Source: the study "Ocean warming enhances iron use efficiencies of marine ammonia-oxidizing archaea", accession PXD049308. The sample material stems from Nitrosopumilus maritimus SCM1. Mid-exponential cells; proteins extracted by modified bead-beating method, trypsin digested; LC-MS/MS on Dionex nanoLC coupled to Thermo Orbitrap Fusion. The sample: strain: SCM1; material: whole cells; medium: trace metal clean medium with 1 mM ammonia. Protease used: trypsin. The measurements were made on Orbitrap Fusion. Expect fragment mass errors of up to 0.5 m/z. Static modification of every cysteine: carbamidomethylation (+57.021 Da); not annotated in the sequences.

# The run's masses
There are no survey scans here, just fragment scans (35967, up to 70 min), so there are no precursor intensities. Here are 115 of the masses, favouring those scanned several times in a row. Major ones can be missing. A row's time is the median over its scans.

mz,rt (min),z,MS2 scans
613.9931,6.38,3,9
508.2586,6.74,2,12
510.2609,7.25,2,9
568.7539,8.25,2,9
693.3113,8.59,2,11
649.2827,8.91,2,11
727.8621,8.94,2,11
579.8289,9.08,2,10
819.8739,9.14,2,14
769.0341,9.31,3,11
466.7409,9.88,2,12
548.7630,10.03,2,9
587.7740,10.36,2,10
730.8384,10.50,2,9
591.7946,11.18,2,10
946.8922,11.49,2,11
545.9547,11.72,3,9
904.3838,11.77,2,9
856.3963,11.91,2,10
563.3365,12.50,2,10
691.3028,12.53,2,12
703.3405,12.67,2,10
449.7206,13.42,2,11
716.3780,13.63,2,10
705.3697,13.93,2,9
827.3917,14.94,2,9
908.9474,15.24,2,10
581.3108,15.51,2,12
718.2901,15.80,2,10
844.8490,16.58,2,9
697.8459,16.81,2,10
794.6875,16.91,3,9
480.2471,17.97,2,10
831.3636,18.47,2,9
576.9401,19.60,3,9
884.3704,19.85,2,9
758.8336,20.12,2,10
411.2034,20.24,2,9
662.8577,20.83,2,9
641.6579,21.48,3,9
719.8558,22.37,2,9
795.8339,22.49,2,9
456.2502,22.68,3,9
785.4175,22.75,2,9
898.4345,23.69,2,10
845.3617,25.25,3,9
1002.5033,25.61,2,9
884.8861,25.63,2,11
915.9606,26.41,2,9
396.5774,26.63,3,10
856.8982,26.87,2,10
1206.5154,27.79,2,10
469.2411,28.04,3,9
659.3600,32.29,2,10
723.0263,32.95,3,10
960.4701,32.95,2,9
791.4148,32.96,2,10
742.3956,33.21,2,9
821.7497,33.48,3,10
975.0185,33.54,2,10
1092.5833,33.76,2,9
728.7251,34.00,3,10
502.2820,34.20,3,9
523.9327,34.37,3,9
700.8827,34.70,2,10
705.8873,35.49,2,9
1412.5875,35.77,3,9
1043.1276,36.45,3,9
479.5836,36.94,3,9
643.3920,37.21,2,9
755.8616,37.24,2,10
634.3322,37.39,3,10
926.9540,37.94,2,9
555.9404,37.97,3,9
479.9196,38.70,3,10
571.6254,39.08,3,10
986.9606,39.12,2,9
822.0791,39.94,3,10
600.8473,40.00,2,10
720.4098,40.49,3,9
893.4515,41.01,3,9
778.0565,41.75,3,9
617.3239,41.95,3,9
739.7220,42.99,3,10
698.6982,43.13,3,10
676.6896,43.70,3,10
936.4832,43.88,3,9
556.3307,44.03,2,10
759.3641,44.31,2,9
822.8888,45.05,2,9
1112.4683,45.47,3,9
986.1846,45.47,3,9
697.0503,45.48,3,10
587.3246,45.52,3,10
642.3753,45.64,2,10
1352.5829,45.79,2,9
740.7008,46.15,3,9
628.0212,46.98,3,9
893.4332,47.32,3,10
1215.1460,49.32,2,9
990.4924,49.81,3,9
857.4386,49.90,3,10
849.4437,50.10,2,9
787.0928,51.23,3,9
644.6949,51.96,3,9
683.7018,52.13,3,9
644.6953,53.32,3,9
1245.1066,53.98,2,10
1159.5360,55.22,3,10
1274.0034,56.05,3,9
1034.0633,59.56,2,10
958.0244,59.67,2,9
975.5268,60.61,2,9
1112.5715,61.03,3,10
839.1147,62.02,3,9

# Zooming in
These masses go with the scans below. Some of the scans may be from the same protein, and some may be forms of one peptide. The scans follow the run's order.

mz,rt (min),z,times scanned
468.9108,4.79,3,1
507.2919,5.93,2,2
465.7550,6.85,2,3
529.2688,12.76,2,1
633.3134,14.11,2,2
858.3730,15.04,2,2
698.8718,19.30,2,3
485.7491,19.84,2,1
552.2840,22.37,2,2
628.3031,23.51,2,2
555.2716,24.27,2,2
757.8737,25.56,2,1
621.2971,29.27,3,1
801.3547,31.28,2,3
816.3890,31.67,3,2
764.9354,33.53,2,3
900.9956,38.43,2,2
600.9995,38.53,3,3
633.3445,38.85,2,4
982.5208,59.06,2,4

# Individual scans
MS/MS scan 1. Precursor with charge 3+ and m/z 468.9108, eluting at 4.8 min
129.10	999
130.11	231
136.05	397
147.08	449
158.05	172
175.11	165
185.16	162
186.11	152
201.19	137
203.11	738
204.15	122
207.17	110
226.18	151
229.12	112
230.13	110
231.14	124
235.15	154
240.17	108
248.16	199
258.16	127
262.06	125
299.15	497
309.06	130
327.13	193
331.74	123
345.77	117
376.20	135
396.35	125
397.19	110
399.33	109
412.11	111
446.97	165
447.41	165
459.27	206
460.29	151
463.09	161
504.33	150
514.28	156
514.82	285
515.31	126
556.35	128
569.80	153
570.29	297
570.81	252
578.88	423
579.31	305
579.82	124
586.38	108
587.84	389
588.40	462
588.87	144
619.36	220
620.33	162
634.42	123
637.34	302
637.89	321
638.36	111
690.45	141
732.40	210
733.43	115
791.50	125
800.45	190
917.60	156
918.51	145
Candidate: MVEQGKIDKNDK
Confidence: confident
What each peak is: 147.08 y1, 262.06 y2, 376.20 y3, 504.33 y4, 619.36 y5, 732.40 y6, 917.60 y8, 459.27 y8++, 587.84 y10++, 637.34 y11++, 231.14 b2, 129.10 y1-H2O, 203.11 a2, 463.09 prec-H2O+++, 733.43 y6 13C

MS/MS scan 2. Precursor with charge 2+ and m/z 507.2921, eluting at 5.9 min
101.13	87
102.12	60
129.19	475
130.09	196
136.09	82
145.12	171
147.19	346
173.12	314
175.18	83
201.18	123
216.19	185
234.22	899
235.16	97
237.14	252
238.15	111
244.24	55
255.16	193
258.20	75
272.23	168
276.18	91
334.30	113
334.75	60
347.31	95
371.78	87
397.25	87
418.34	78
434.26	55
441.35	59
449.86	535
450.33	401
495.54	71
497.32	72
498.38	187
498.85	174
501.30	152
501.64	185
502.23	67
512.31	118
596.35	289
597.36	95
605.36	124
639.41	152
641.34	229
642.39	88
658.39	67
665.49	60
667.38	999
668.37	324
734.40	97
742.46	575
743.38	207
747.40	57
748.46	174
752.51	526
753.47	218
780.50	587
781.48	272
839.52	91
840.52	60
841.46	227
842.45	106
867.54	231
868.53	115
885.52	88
Candidate: DRPAGVAISK
Confidence: confident
What each peak is: 147.19 y1, 234.22 y2, 347.31 y3, 418.34 y4, 742.46 y8, 371.78 y8++, 449.86 y9++, 272.23 b2, 497.32 b5, 596.35 b6, 667.38 b7, 780.50 b8, 867.54 b9, 434.26 b9++, 129.19 y1-H2O, 216.19 y2-H2O, 255.16 b2-NH3, 244.24 a2, 639.41 a7, 839.52 a9, 498.38 prec-H2O++, 597.36 b6 13C, 668.37 b7 13C, 743.38 y8 13C, 781.48 b8 13C, 868.53 b9 13C

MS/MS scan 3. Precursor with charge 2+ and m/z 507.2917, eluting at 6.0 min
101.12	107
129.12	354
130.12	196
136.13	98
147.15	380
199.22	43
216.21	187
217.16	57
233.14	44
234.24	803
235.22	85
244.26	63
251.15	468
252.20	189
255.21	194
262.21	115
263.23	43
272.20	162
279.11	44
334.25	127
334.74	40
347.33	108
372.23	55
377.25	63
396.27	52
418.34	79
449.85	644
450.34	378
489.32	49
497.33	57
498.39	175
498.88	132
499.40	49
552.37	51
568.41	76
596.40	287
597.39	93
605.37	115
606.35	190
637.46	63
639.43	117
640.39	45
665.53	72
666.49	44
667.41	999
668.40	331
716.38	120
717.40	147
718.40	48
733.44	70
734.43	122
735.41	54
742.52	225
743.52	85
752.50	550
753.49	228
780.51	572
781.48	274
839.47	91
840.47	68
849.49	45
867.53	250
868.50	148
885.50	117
The same precursor as scan 2 and at about the same time. The peaks in common include scan 2's b8, b9, y1, y2, y3, y4, y8 and y9++.
Candidate: DRPAGVAISK
Confidence: confident
What each peak is: 147.15 y1, 234.24 y2, 347.33 y3, 418.34 y4, 742.52 y8, 449.85 y9++, 272.20 b2, 497.33 b5, 596.40 b6, 667.41 b7, 334.25 b7++, 780.51 b8, 867.53 b9, 129.12 y1-H2O, 216.21 y2-H2O, 255.21 b2-NH3, 849.49 b9-H2O, 244.26 a2, 568.41 a6, 639.43 a7, 498.39 prec-H2O++, 597.39 b6 13C, 668.40 b7 13C, 743.52 y8 13C, 781.48 b8 13C, 868.50 b9 13C

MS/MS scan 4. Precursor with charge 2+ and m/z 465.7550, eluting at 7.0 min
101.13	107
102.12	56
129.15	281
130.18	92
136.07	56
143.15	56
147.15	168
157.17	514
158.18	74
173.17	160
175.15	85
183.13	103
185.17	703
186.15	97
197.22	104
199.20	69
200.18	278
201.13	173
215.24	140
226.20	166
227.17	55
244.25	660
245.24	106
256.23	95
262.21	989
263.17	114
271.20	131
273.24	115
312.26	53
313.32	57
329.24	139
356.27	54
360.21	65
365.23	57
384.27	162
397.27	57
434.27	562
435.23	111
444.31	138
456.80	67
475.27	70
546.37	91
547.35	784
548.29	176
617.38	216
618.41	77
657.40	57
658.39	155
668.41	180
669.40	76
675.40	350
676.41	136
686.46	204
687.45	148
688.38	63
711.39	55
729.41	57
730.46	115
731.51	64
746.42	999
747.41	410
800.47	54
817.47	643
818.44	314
Candidate: IAAQIGDSR
Confidence: confident
What each peak is: 175.15 y1, 262.21 y2, 434.27 y4, 547.35 y5, 675.40 y6, 746.42 y7, 817.47 y8, 185.17 b2, 256.23 b3, 384.27 b4, 669.40 b7, 360.21 y3-NH3, 657.40 y6-H2O, 658.39 y6-NH3, 729.41 y7-NH3, 800.47 y8-NH3, 356.27 a4, 157.17 a2 or y1-H2O, 456.80 prec-H2O++, 435.23 y4 13C, 548.29 y5 13C, 676.41 y6 13C, 747.41 y7 13C, 818.44 y8 13C

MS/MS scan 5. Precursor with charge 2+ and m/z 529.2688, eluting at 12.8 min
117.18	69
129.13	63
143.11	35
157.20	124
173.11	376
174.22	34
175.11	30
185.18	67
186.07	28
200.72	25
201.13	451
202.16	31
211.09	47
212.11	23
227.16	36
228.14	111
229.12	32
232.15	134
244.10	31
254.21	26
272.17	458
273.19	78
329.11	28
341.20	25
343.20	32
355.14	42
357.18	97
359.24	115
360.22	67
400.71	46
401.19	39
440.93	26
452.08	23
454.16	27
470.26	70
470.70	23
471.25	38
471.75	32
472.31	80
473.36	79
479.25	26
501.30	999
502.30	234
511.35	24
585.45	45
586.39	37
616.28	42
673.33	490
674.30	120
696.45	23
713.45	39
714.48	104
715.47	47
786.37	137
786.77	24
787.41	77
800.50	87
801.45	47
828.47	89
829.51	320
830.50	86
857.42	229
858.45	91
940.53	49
Candidate: SLAIGDPGDGR
Confidence: confident
What each peak is: 175.11 y1, 232.15 y2, 501.30 y5, 616.28 y6, 673.33 y7, 786.37 y8, 857.42 y9, 201.13 b2, 272.17 b3, 157.20 y1-H2O, 254.21 b3-H2O, 173.11 a2, 244.10 a3, 357.18 a4, 502.30 y5 13C, 674.30 y7 13C, 858.45 y9 13C

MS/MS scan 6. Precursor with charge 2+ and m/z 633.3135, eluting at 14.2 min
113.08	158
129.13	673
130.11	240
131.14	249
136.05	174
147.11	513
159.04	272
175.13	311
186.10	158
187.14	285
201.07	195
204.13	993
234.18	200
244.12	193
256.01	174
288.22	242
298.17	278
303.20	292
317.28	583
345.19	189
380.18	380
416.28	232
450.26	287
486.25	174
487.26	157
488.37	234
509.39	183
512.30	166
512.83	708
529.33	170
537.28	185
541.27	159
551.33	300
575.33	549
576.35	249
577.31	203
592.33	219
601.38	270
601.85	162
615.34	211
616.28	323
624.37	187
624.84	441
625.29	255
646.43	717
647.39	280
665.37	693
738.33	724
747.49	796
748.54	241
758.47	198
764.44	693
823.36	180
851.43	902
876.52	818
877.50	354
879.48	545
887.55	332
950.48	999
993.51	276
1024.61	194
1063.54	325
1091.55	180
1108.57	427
Candidate: GAGGM(+15.99)ETASSILR
Confidence: confident
What each peak is: 175.13 y1, 288.22 y2, 488.37 y4, 575.33 y5, 646.43 y6, 747.49 y7, 876.52 y8, 512.30 y9++, 129.13 b2, 186.10 b3, 1091.55 b12, 624.37 prec-H2O++, 576.35 y5 13C, 647.39 y6 13C, 748.54 y7 13C, 877.50 y8 13C

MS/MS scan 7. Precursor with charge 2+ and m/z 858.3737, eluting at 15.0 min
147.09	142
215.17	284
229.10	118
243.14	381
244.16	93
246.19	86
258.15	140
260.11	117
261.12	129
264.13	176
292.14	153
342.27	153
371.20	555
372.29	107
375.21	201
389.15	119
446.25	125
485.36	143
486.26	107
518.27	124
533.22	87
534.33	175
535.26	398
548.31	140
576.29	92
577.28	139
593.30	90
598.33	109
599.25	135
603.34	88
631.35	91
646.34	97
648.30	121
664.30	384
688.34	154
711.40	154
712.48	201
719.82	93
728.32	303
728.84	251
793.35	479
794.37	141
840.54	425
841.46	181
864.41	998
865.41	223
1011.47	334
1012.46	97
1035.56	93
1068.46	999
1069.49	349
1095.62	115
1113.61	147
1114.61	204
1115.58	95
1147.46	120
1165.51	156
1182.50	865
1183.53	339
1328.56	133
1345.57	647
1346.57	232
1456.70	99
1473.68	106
Candidate: LEQYNGFAEECNNK
Confidence: confident
What each peak is: 147.09 y1, 261.12 y2, 375.21 y3, 535.26 y4, 664.30 y5, 793.35 y6, 864.41 y7, 1011.47 y8, 1068.46 y9, 1182.50 y10, 1345.57 y11, 1473.68 y12, 243.14 b2, 371.20 b3, 534.33 b4, 648.30 b5, 518.27 y4-NH3, 646.34 y5-H2O, 1165.51 y10-NH3, 1328.56 y11-NH3, 631.35 b5-NH3, 688.34 b6-NH3, 1035.56 b9-NH3, 215.17 a2, 372.29 b3 13C, 794.37 y6 13C, 865.41 y7 13C, 1012.46 y8 13C, 1069.49 y9 13C, 1183.53 y10 13C, 1346.57 y11 13C

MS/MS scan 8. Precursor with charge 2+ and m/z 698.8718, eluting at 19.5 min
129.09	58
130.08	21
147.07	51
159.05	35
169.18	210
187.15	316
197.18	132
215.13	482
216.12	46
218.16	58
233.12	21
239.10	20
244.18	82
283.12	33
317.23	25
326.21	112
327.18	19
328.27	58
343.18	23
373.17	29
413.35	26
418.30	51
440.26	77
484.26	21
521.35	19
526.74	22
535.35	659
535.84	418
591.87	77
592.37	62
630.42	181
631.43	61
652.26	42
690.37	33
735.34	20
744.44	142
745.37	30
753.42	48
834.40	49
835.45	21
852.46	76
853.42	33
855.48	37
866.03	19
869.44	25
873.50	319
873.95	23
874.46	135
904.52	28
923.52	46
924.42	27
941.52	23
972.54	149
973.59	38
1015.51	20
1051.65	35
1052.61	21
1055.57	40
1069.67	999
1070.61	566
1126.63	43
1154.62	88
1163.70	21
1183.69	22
Candidate: DVIPVENPDTVAK
Confidence: confident
What each peak is: 147.07 y1, 218.16 y2, 317.23 y3, 418.30 y4, 630.42 y6, 744.44 y7, 873.50 y8, 972.54 y9, 1069.67 y10, 535.35 y10++, 591.87 y11++, 215.13 b2, 328.27 b3, 129.09 y1-H2O, 855.48 y8-H2O, 1051.65 y10-H2O, 197.18 b2-H2O, 187.15 a2, 631.43 y6 13C, 745.37 y7 13C, 973.59 y9 13C, 1070.61 y10 13C

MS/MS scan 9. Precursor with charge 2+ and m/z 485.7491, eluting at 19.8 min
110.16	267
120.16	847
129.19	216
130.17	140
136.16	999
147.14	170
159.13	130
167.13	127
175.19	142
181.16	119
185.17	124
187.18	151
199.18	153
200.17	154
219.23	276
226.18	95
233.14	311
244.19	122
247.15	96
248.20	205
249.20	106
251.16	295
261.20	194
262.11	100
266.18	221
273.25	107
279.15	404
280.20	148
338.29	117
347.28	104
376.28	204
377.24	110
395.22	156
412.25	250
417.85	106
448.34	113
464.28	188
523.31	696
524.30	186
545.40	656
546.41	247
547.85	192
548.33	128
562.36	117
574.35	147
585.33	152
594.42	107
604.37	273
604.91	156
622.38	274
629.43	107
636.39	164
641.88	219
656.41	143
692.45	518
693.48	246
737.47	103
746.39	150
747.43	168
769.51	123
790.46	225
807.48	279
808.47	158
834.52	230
Candidate: YDFPTVTK
Confidence: confident
What each peak is: 147.14 y1, 248.20 y2, 347.28 y3, 448.34 y4, 545.40 y5, 273.25 y5++, 692.45 y6, 807.48 y7, 279.15 b2, 523.31 b4, 129.19 y1-H2O, 790.46 y7-NH3, 261.20 b2-H2O, 251.16 a2, 120.16 imm F, 524.30 b4 13C, 546.41 y5 13C, 693.48 y6 13C, 808.47 y7 13C

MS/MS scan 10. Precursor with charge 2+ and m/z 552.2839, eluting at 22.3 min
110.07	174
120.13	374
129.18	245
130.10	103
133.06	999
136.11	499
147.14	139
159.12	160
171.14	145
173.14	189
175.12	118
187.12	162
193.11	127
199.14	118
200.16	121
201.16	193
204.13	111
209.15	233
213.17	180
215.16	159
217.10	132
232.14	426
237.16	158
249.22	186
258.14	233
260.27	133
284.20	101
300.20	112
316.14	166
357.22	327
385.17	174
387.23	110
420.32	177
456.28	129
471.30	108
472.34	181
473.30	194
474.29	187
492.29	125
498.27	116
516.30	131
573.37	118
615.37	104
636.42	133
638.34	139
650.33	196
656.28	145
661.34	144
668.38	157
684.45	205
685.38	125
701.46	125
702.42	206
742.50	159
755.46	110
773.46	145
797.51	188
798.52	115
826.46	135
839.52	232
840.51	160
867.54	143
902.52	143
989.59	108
Candidate: ADISEVSAVVN
Confidence: confident
What each peak is: 133.06 y1, 232.14 y2, 187.12 b2, 300.20 b3, 387.23 b4, 516.30 b5, 615.37 b6, 702.42 b7, 773.46 b8, 215.16 y2-NH3, 471.30 y5-H2O, 498.27 b5-H2O, 755.46 b8-H2O, 159.12 a2

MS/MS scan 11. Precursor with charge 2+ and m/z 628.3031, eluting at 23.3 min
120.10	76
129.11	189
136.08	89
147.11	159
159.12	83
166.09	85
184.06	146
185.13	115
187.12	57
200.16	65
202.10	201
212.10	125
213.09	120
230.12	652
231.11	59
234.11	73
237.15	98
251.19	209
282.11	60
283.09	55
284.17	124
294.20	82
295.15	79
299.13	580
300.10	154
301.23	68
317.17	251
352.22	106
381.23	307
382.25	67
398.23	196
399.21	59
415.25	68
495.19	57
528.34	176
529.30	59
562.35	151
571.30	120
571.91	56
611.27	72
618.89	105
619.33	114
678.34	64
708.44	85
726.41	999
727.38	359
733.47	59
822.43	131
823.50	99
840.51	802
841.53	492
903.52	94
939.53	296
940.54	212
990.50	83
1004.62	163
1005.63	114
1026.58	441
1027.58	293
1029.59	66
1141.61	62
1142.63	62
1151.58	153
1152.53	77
Candidate: NDSVNPTFSFK
Confidence: confident
What each peak is: 147.11 y1, 294.20 y2, 381.23 y3, 528.34 y4, 726.41 y6, 840.51 y7, 939.53 y8, 1026.58 y9, 1141.61 y10, 571.30 y10++, 230.12 b2, 317.17 b3, 129.11 y1-H2O, 611.27 y5-H2O, 708.44 y6-H2O, 822.43 y7-H2O, 562.35 y10-H2O++, 212.10 b2-H2O, 299.13 b3-H2O, 398.23 b4-H2O, 202.10 a2, 619.33 prec-H2O++, 120.10 imm F, 382.25 y3 13C, 529.30 y4 13C, 727.38 y6 13C, 841.53 y7 13C, 940.54 y8 13C, 1027.58 y9 13C

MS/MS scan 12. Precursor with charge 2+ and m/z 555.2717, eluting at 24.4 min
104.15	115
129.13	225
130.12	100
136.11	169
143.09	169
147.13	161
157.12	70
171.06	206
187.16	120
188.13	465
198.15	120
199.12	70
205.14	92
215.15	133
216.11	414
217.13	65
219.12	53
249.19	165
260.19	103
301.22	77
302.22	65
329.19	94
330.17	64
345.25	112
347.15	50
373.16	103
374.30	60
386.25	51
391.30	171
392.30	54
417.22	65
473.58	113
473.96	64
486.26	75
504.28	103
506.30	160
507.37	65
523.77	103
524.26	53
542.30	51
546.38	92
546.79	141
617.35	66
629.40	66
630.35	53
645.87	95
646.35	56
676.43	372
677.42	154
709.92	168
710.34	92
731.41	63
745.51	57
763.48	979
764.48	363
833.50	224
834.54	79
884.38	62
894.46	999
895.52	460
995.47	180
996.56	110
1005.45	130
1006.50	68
Candidate: NTMSGIDMLK
Confidence: confident
What each peak is: 147.13 y1, 260.19 y2, 391.30 y3, 506.30 y4, 676.43 y6, 763.48 y7, 894.46 y8, 995.47 y9, 216.11 b2, 347.15 b3, 129.13 y1-H2O, 301.22 y5-H2O++, 745.51 y7-H2O, 198.15 b2-H2O, 329.19 b3-H2O, 417.22 b4-NH3, 188.13 a2, 373.16 y3-H2O or y7-H2O++, 546.38 prec-H2O++, 104.15 imm M, 392.30 y3 13C, 507.37 y4 13C, 677.42 y6 13C, 764.48 y7 13C, 895.52 y8 13C, 996.56 y9 13C

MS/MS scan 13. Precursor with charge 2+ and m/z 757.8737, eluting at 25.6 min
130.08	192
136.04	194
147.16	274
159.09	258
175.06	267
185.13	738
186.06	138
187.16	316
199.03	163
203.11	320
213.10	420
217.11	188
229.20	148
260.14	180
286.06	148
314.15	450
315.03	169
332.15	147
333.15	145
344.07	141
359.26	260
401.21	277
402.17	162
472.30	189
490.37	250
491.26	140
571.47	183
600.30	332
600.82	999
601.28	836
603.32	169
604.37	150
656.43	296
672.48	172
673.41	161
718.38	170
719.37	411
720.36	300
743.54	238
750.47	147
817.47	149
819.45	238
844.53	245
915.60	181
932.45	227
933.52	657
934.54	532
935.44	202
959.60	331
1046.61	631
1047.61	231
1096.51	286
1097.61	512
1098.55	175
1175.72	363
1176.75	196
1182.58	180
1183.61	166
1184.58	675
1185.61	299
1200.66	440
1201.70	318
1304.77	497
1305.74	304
Candidate: DAEPGMTHIITAMK
Confidence: probable
What each peak is: 147.16 y1, 600.30 y11++, 187.16 b2, 601.28 b6, 130.08 y1-NH3, 260.14 y2-H2O, 332.15 y3-NH3, 1182.58 y11-NH3, 159.09 a2, 1183.61 y11-NH3 13C

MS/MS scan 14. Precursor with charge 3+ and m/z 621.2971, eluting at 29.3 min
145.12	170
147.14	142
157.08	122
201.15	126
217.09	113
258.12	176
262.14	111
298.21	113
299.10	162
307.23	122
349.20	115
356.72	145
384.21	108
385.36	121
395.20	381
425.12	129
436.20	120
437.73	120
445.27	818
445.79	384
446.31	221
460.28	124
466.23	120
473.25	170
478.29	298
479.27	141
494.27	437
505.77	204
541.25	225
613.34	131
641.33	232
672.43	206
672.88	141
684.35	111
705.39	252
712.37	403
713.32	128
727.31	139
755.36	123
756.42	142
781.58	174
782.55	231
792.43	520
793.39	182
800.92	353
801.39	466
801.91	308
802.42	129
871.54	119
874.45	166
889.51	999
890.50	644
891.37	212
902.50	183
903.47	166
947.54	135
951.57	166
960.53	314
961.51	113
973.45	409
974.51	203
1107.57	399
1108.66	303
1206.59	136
Candidate: GGFPCHVFAPSNIEMAK
Confidence: confident
What each peak is: 147.14 y1, 349.20 y3, 478.29 y4, 705.39 y6, 792.43 y7, 889.51 y8, 445.27 y8++, 960.53 y9, 1107.57 y10, 1206.59 y11, 672.43 y12++, 800.92 y14++, 874.45 y15++, 262.14 b3, 755.36 b7, 902.50 b8, 973.45 b9, 201.15 y2-NH3, 460.28 y4-H2O, 793.39 y7 13C, 890.50 y8 13C, 961.51 y9 13C, 974.51 b9 13C, 1108.66 y10 13C

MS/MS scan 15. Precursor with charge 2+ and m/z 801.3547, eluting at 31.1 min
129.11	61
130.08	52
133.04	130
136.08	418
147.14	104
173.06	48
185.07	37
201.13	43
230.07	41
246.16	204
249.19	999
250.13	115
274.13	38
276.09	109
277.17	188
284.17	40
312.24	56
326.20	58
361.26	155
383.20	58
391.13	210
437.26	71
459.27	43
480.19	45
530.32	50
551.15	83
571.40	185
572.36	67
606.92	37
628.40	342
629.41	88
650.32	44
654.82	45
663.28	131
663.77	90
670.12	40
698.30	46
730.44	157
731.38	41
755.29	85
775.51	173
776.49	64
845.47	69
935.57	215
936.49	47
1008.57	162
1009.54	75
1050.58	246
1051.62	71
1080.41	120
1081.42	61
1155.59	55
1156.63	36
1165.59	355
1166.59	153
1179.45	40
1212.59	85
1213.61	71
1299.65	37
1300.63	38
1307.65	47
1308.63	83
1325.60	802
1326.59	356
Candidate: YICDDCFGPLDVK
Confidence: confident
What each peak is: 147.14 y1, 246.16 y2, 361.26 y3, 571.40 y5, 628.40 y6, 775.51 y7, 935.57 y8, 1050.58 y9, 1165.59 y10, 1325.60 y11, 663.28 y11++, 277.17 b2, 437.26 b3, 129.11 y1-H2O, 459.27 y8-H2O++, 1307.65 y11-H2O, 1308.63 y11-NH3, 249.19 a2, 572.36 y5 13C, 629.41 y6 13C, 776.49 y7 13C, 936.49 y8 13C, 1051.62 y9 13C, 1166.59 y10 13C, 1326.59 y11 13C

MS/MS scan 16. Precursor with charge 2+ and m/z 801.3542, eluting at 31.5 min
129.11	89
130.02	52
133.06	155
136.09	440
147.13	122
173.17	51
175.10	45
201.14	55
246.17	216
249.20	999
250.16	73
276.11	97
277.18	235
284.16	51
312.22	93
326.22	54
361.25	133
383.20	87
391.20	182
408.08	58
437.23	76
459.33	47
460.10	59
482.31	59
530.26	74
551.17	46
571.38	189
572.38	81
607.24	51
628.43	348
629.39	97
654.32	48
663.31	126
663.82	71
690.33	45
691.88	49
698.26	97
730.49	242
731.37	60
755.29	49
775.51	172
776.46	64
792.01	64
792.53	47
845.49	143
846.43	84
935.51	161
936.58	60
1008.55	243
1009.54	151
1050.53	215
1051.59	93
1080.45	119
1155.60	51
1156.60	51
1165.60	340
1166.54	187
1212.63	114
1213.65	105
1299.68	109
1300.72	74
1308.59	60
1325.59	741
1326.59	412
Same precursor as scan 15 and at about the same time. Recurring here: scan 15's y5, y6, y7, y8, y9, y10, y11 and y11++.
Candidate: YICDDCFGPLDVK
Confidence: confident
What each peak is: 147.13 y1, 246.17 y2, 361.25 y3, 571.38 y5, 628.43 y6, 775.51 y7, 935.51 y8, 1050.53 y9, 1165.60 y10, 1325.59 y11, 663.31 y11++, 277.18 b2, 437.23 b3, 129.11 y1-H2O, 459.33 y8-H2O++, 1308.59 y11-NH3, 654.32 y11-H2O++, 249.20 a2, 792.53 prec-H2O++, 572.38 y5 13C, 629.39 y6 13C, 776.46 y7 13C, 936.58 y8 13C, 1051.59 y9 13C, 1166.54 y10 13C, 1326.59 y11 13C

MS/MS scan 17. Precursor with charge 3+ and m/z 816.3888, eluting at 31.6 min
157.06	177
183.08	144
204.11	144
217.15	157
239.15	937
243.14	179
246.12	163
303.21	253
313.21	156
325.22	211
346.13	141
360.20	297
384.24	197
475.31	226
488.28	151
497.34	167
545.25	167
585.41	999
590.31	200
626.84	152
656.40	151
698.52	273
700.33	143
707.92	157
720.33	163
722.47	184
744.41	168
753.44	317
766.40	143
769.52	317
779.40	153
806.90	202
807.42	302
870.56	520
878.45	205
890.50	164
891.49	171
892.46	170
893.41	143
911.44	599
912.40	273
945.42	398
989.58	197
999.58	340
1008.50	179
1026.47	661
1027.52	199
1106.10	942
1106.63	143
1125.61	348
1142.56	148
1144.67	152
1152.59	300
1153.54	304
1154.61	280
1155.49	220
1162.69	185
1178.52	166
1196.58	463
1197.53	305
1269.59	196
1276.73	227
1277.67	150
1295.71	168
Candidate: IAQALSYGANYVAVDGTYDDANR
Confidence: confident
What each peak is: 360.20 y3, 475.31 y4, 590.31 y5, 753.44 y6, 911.44 y8, 1026.47 y9, 1125.61 y10, 1196.58 y11, 1295.71 y12, 313.21 b3, 384.24 b4, 497.34 b5, 989.58 b10, 1152.59 b11, 1008.50 y9-H2O, 1178.52 y11-H2O, 912.40 y8 13C, 1027.52 y9 13C, 1197.53 y11 13C

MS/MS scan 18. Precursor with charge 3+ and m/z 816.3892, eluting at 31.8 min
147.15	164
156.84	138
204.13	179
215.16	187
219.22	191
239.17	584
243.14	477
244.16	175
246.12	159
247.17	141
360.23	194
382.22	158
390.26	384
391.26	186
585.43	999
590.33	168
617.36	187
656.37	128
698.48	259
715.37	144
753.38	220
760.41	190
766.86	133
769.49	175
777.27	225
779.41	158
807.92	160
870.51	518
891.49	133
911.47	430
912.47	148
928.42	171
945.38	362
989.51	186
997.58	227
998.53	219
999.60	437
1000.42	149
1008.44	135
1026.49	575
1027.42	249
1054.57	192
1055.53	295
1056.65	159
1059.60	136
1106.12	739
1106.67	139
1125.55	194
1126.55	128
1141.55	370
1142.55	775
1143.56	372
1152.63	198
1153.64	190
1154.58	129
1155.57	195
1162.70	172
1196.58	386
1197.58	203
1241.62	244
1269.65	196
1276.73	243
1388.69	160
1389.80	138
The same precursor as scan 17 and at about the same time. Recurring here: that scan's b11, y3, y5, y6, y8, y9, y10 and y11.
Candidate: IAQALSYGANYVAVDGTYDDANR
Confidence: probable
What each peak is: 360.23 y3, 590.33 y5, 753.38 y6, 911.47 y8, 1026.49 y9, 1125.55 y10, 1196.58 y11, 989.51 b10, 1152.63 b11, 1008.44 y9-H2O, 617.36 b12-H2O++, 912.47 y8 13C, 1027.42 y9 13C, 1126.55 y10 13C, 1197.58 y11 13C

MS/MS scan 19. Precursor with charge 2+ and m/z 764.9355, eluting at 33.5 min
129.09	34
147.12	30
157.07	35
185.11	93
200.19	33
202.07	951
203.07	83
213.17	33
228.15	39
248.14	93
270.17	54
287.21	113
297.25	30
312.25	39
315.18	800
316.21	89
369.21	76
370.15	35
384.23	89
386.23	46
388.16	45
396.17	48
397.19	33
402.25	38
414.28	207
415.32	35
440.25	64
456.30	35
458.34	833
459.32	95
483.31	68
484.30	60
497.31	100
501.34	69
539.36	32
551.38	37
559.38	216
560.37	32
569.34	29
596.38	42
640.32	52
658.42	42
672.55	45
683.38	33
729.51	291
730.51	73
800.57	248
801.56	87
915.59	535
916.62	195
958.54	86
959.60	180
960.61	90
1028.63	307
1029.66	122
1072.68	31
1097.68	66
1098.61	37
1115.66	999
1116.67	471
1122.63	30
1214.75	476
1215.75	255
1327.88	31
Candidate: SNIVSIDAGLTPLTK
Confidence: confident
What each peak is: 147.12 y1, 248.14 y2, 458.34 y4, 559.38 y5, 672.55 y6, 729.51 y7, 800.57 y8, 915.59 y9, 1028.63 y10, 1115.66 y11, 1214.75 y12, 1327.88 y13, 202.07 b2, 315.18 b3, 414.28 b4, 501.34 b5, 129.09 y1-H2O, 440.25 y4-H2O, 1097.68 y11-H2O, 185.11 b2-NH3, 297.25 b3-H2O, 396.17 b4-H2O, 483.31 b5-H2O, 596.38 b6-H2O, 287.21 a3, 386.23 a4, 415.32 b4 13C, 459.32 y4 13C, 560.37 y5 13C, 730.51 y7 13C, 801.56 y8 13C, 916.62 y9 13C, 1029.66 y10 13C, 1116.67 y11 13C, 1215.75 y12 13C

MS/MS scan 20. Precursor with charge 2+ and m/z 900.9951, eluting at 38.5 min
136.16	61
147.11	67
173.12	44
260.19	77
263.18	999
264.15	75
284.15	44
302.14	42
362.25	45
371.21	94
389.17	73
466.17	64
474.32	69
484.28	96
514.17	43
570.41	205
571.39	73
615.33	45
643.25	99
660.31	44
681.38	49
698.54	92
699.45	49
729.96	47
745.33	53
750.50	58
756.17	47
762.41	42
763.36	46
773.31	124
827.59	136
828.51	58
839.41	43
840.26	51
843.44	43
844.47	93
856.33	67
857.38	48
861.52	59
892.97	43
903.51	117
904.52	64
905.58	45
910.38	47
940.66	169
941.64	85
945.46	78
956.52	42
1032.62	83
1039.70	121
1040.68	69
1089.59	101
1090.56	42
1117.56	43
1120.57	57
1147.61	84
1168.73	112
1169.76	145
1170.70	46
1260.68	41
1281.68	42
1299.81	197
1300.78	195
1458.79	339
Candidate: ATESIMEVLEKPNVLK
Confidence: confident
What each peak is: 147.11 y1, 260.19 y2, 570.41 y5, 698.54 y6, 827.59 y7, 940.66 y8, 1039.70 y9, 1168.73 y10, 1299.81 y11, 750.50 y13++, 173.12 b2, 302.14 b3, 389.17 b4, 762.41 b7, 861.52 b8, 284.15 b3-H2O, 371.21 b4-H2O, 484.28 b5-H2O, 615.33 b6-H2O, 745.33 b7-NH3, 843.44 b8-H2O, 844.47 b8-NH3, 956.52 b9-H2O, 474.32 a5, 571.39 y5 13C, 699.45 y6 13C, 828.51 y7 13C, 941.64 y8 13C, 1040.68 y9 13C, 1300.78 y11 13C

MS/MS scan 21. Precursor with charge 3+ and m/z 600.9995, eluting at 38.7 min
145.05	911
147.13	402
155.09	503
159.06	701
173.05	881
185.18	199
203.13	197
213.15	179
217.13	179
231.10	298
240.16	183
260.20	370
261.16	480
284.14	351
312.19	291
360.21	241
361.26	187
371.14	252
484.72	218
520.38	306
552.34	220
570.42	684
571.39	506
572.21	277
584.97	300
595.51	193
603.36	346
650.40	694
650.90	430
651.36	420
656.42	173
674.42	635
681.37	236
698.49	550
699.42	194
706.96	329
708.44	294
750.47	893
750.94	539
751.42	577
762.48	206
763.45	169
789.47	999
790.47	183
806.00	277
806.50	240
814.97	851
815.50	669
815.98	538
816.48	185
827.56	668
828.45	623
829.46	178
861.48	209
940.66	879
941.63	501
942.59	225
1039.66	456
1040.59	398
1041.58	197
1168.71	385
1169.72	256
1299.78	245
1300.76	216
Same neutral mass as scan 20, at another charge and at about the same time. The peaks in common include scan 20's y5, y6, y7, y8, y9, y10, y11 and y13++.
Candidate: ATESIMEVLEKPNVLK
Confidence: confident
What each peak is: 147.13 y1, 260.20 y2, 570.42 y5, 698.49 y6, 827.56 y7, 940.66 y8, 1039.66 y9, 520.38 y9++, 1168.71 y10, 584.97 y10++, 1299.78 y11, 650.40 y11++, 706.96 y12++, 750.47 y13++, 814.97 y14++, 173.05 b2, 861.48 b8, 681.37 y6-NH3, 806.00 y14-H2O++, 155.09 b2-H2O, 284.14 b3-H2O, 371.14 b4-H2O, 145.05 a2, 552.34 b10++ or y5-H2O, 762.48 b14-H2O++ or b7, 699.42 y6 13C, 941.63 y8 13C, 1169.72 y10 13C, 1300.76 y11 13C

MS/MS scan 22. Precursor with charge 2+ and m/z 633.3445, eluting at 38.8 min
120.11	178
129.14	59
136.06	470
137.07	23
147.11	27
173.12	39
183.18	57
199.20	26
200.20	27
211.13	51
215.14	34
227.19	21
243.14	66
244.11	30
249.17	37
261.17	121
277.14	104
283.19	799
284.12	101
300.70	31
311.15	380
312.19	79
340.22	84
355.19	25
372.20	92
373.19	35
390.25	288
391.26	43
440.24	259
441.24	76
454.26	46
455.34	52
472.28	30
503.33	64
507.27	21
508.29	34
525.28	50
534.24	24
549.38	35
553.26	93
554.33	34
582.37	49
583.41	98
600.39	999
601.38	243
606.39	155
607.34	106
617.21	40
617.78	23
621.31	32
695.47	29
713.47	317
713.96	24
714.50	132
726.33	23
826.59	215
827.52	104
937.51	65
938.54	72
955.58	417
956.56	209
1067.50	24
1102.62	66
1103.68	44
Candidate: YFELLPIENK
Confidence: confident
What each peak is: 147.11 y1, 261.17 y2, 390.25 y3, 503.33 y4, 600.39 y5, 300.70 y5++, 713.47 y6, 826.59 y7, 955.58 y8, 311.15 b2, 440.24 b3, 553.26 b4, 129.14 y1-H2O, 243.14 y2-H2O, 372.20 y3-H2O, 582.37 y5-H2O, 583.41 y5-NH3, 695.47 y6-H2O, 937.51 y8-H2O, 938.54 y8-NH3, 283.19 a2, 525.28 a4, 120.11 imm F, 391.26 y3 13C, 441.24 b3 13C, 554.33 b4 13C, 601.38 y5 13C, 827.52 y7 13C, 956.56 y8 13C

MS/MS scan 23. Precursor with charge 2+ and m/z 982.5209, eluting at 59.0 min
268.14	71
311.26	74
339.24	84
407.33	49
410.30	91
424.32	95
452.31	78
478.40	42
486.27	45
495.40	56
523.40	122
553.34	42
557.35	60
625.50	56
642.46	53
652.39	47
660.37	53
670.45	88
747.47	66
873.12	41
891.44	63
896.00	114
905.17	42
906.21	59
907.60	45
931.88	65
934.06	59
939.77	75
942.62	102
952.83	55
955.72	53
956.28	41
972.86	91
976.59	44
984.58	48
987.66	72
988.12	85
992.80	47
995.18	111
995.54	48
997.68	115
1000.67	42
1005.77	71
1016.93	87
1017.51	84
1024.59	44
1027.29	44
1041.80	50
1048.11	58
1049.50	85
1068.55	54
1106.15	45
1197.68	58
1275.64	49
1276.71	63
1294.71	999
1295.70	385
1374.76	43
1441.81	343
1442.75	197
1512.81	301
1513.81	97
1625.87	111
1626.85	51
Candidate: GPLALAFPSLMELATYNR
Confidence: probable
What each peak is: 553.34 y4, 997.68 y8, 1197.68 y10, 1294.71 y11, 1441.81 y12, 1512.81 y13, 1625.87 y14, 268.14 b3, 339.24 b4, 523.40 b6, 670.45 b7, 1276.71 y11-H2O, 652.39 b7-H2O, 311.26 a4, 424.32 a5, 495.40 a6, 642.46 a7, 1295.70 y11 13C, 1442.75 y12 13C, 1513.81 y13 13C, 1626.85 y14 13C

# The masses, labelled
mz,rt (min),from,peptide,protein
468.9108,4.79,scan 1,MVEQGKIDKNDK,Threonine synthase (A9A4Z1)
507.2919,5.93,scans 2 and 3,DRPAGVAISK,Threonine synthase (A9A4Z1)
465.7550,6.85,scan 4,IAAQIGDSR,Threonine synthase (A9A4Z1)
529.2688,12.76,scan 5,SLAIGDPGDGR,Threonine synthase (A9A4Z1)
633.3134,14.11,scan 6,GAGGM(+15.99)ETASSILR,Homoserine dehydrogenase (A9A4A3)
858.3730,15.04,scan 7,LEQYNGFAEECNNK,Threonine synthase (A9A4Z1)
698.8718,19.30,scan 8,DVIPVENPDTVAK,Threonine synthase (A9A4Z1)
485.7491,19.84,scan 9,YDFPTVTK,Threonine synthase (A9A4Z1)
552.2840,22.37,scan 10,ADISEVSAVVN,Threonine synthase (A9A4Z1)
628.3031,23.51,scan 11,NDSVNPTFSFK,Threonine synthase (A9A4Z1)
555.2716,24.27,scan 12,NTMSGIDMLK,Homoserine dehydrogenase (A9A4A3)
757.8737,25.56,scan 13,DAEPGMTHIITAMK,Homoserine dehydrogenase (A9A4A3)
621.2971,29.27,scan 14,GGFPCHVFAPSNIEMAK,Threonine synthase (A9A4Z1)
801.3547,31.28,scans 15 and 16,YICDDCFGPLDVK,Threonine synthase (A9A4Z1)
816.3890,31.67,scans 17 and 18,IAQALSYGANYVAVDGTYDDANR,Threonine synthase (A9A4Z1)
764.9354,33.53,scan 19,SNIVSIDAGLTPLTK,Threonine synthase (A9A4Z1)
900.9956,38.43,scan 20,ATESIMEVLEKPNVLK,Threonine synthase (A9A4Z1)
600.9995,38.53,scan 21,ATESIMEVLEKPNVLK,Threonine synthase (A9A4Z1)
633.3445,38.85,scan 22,YFELLPIENK,Threonine synthase (A9A4Z1)
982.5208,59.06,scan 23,GPLALAFPSLMELATYNR,Homoserine dehydrogenase (A9A4A3)

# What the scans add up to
- Scans 1, 2, 3, 4, 5, 7, 8, 9, 10, 11, 14, 15, 16, 17, 18, 19, 20, 21 and 22: 15 peptides of Threonine synthase (Nmar_1549, A9A4Z1). These scans cover residues 21-41, 54-78, 95-115, 143-191, 282-305, 311-324, 355-366 and 378-404 of its 404 residues.
- Scans 6, 12, 13 and 23: 4 peptides of Homoserine dehydrogenase (Nmar_0696, A9A4A3). These scans cover residues 75-84, 101-114, 125-142 and 312-324 of its 336 residues.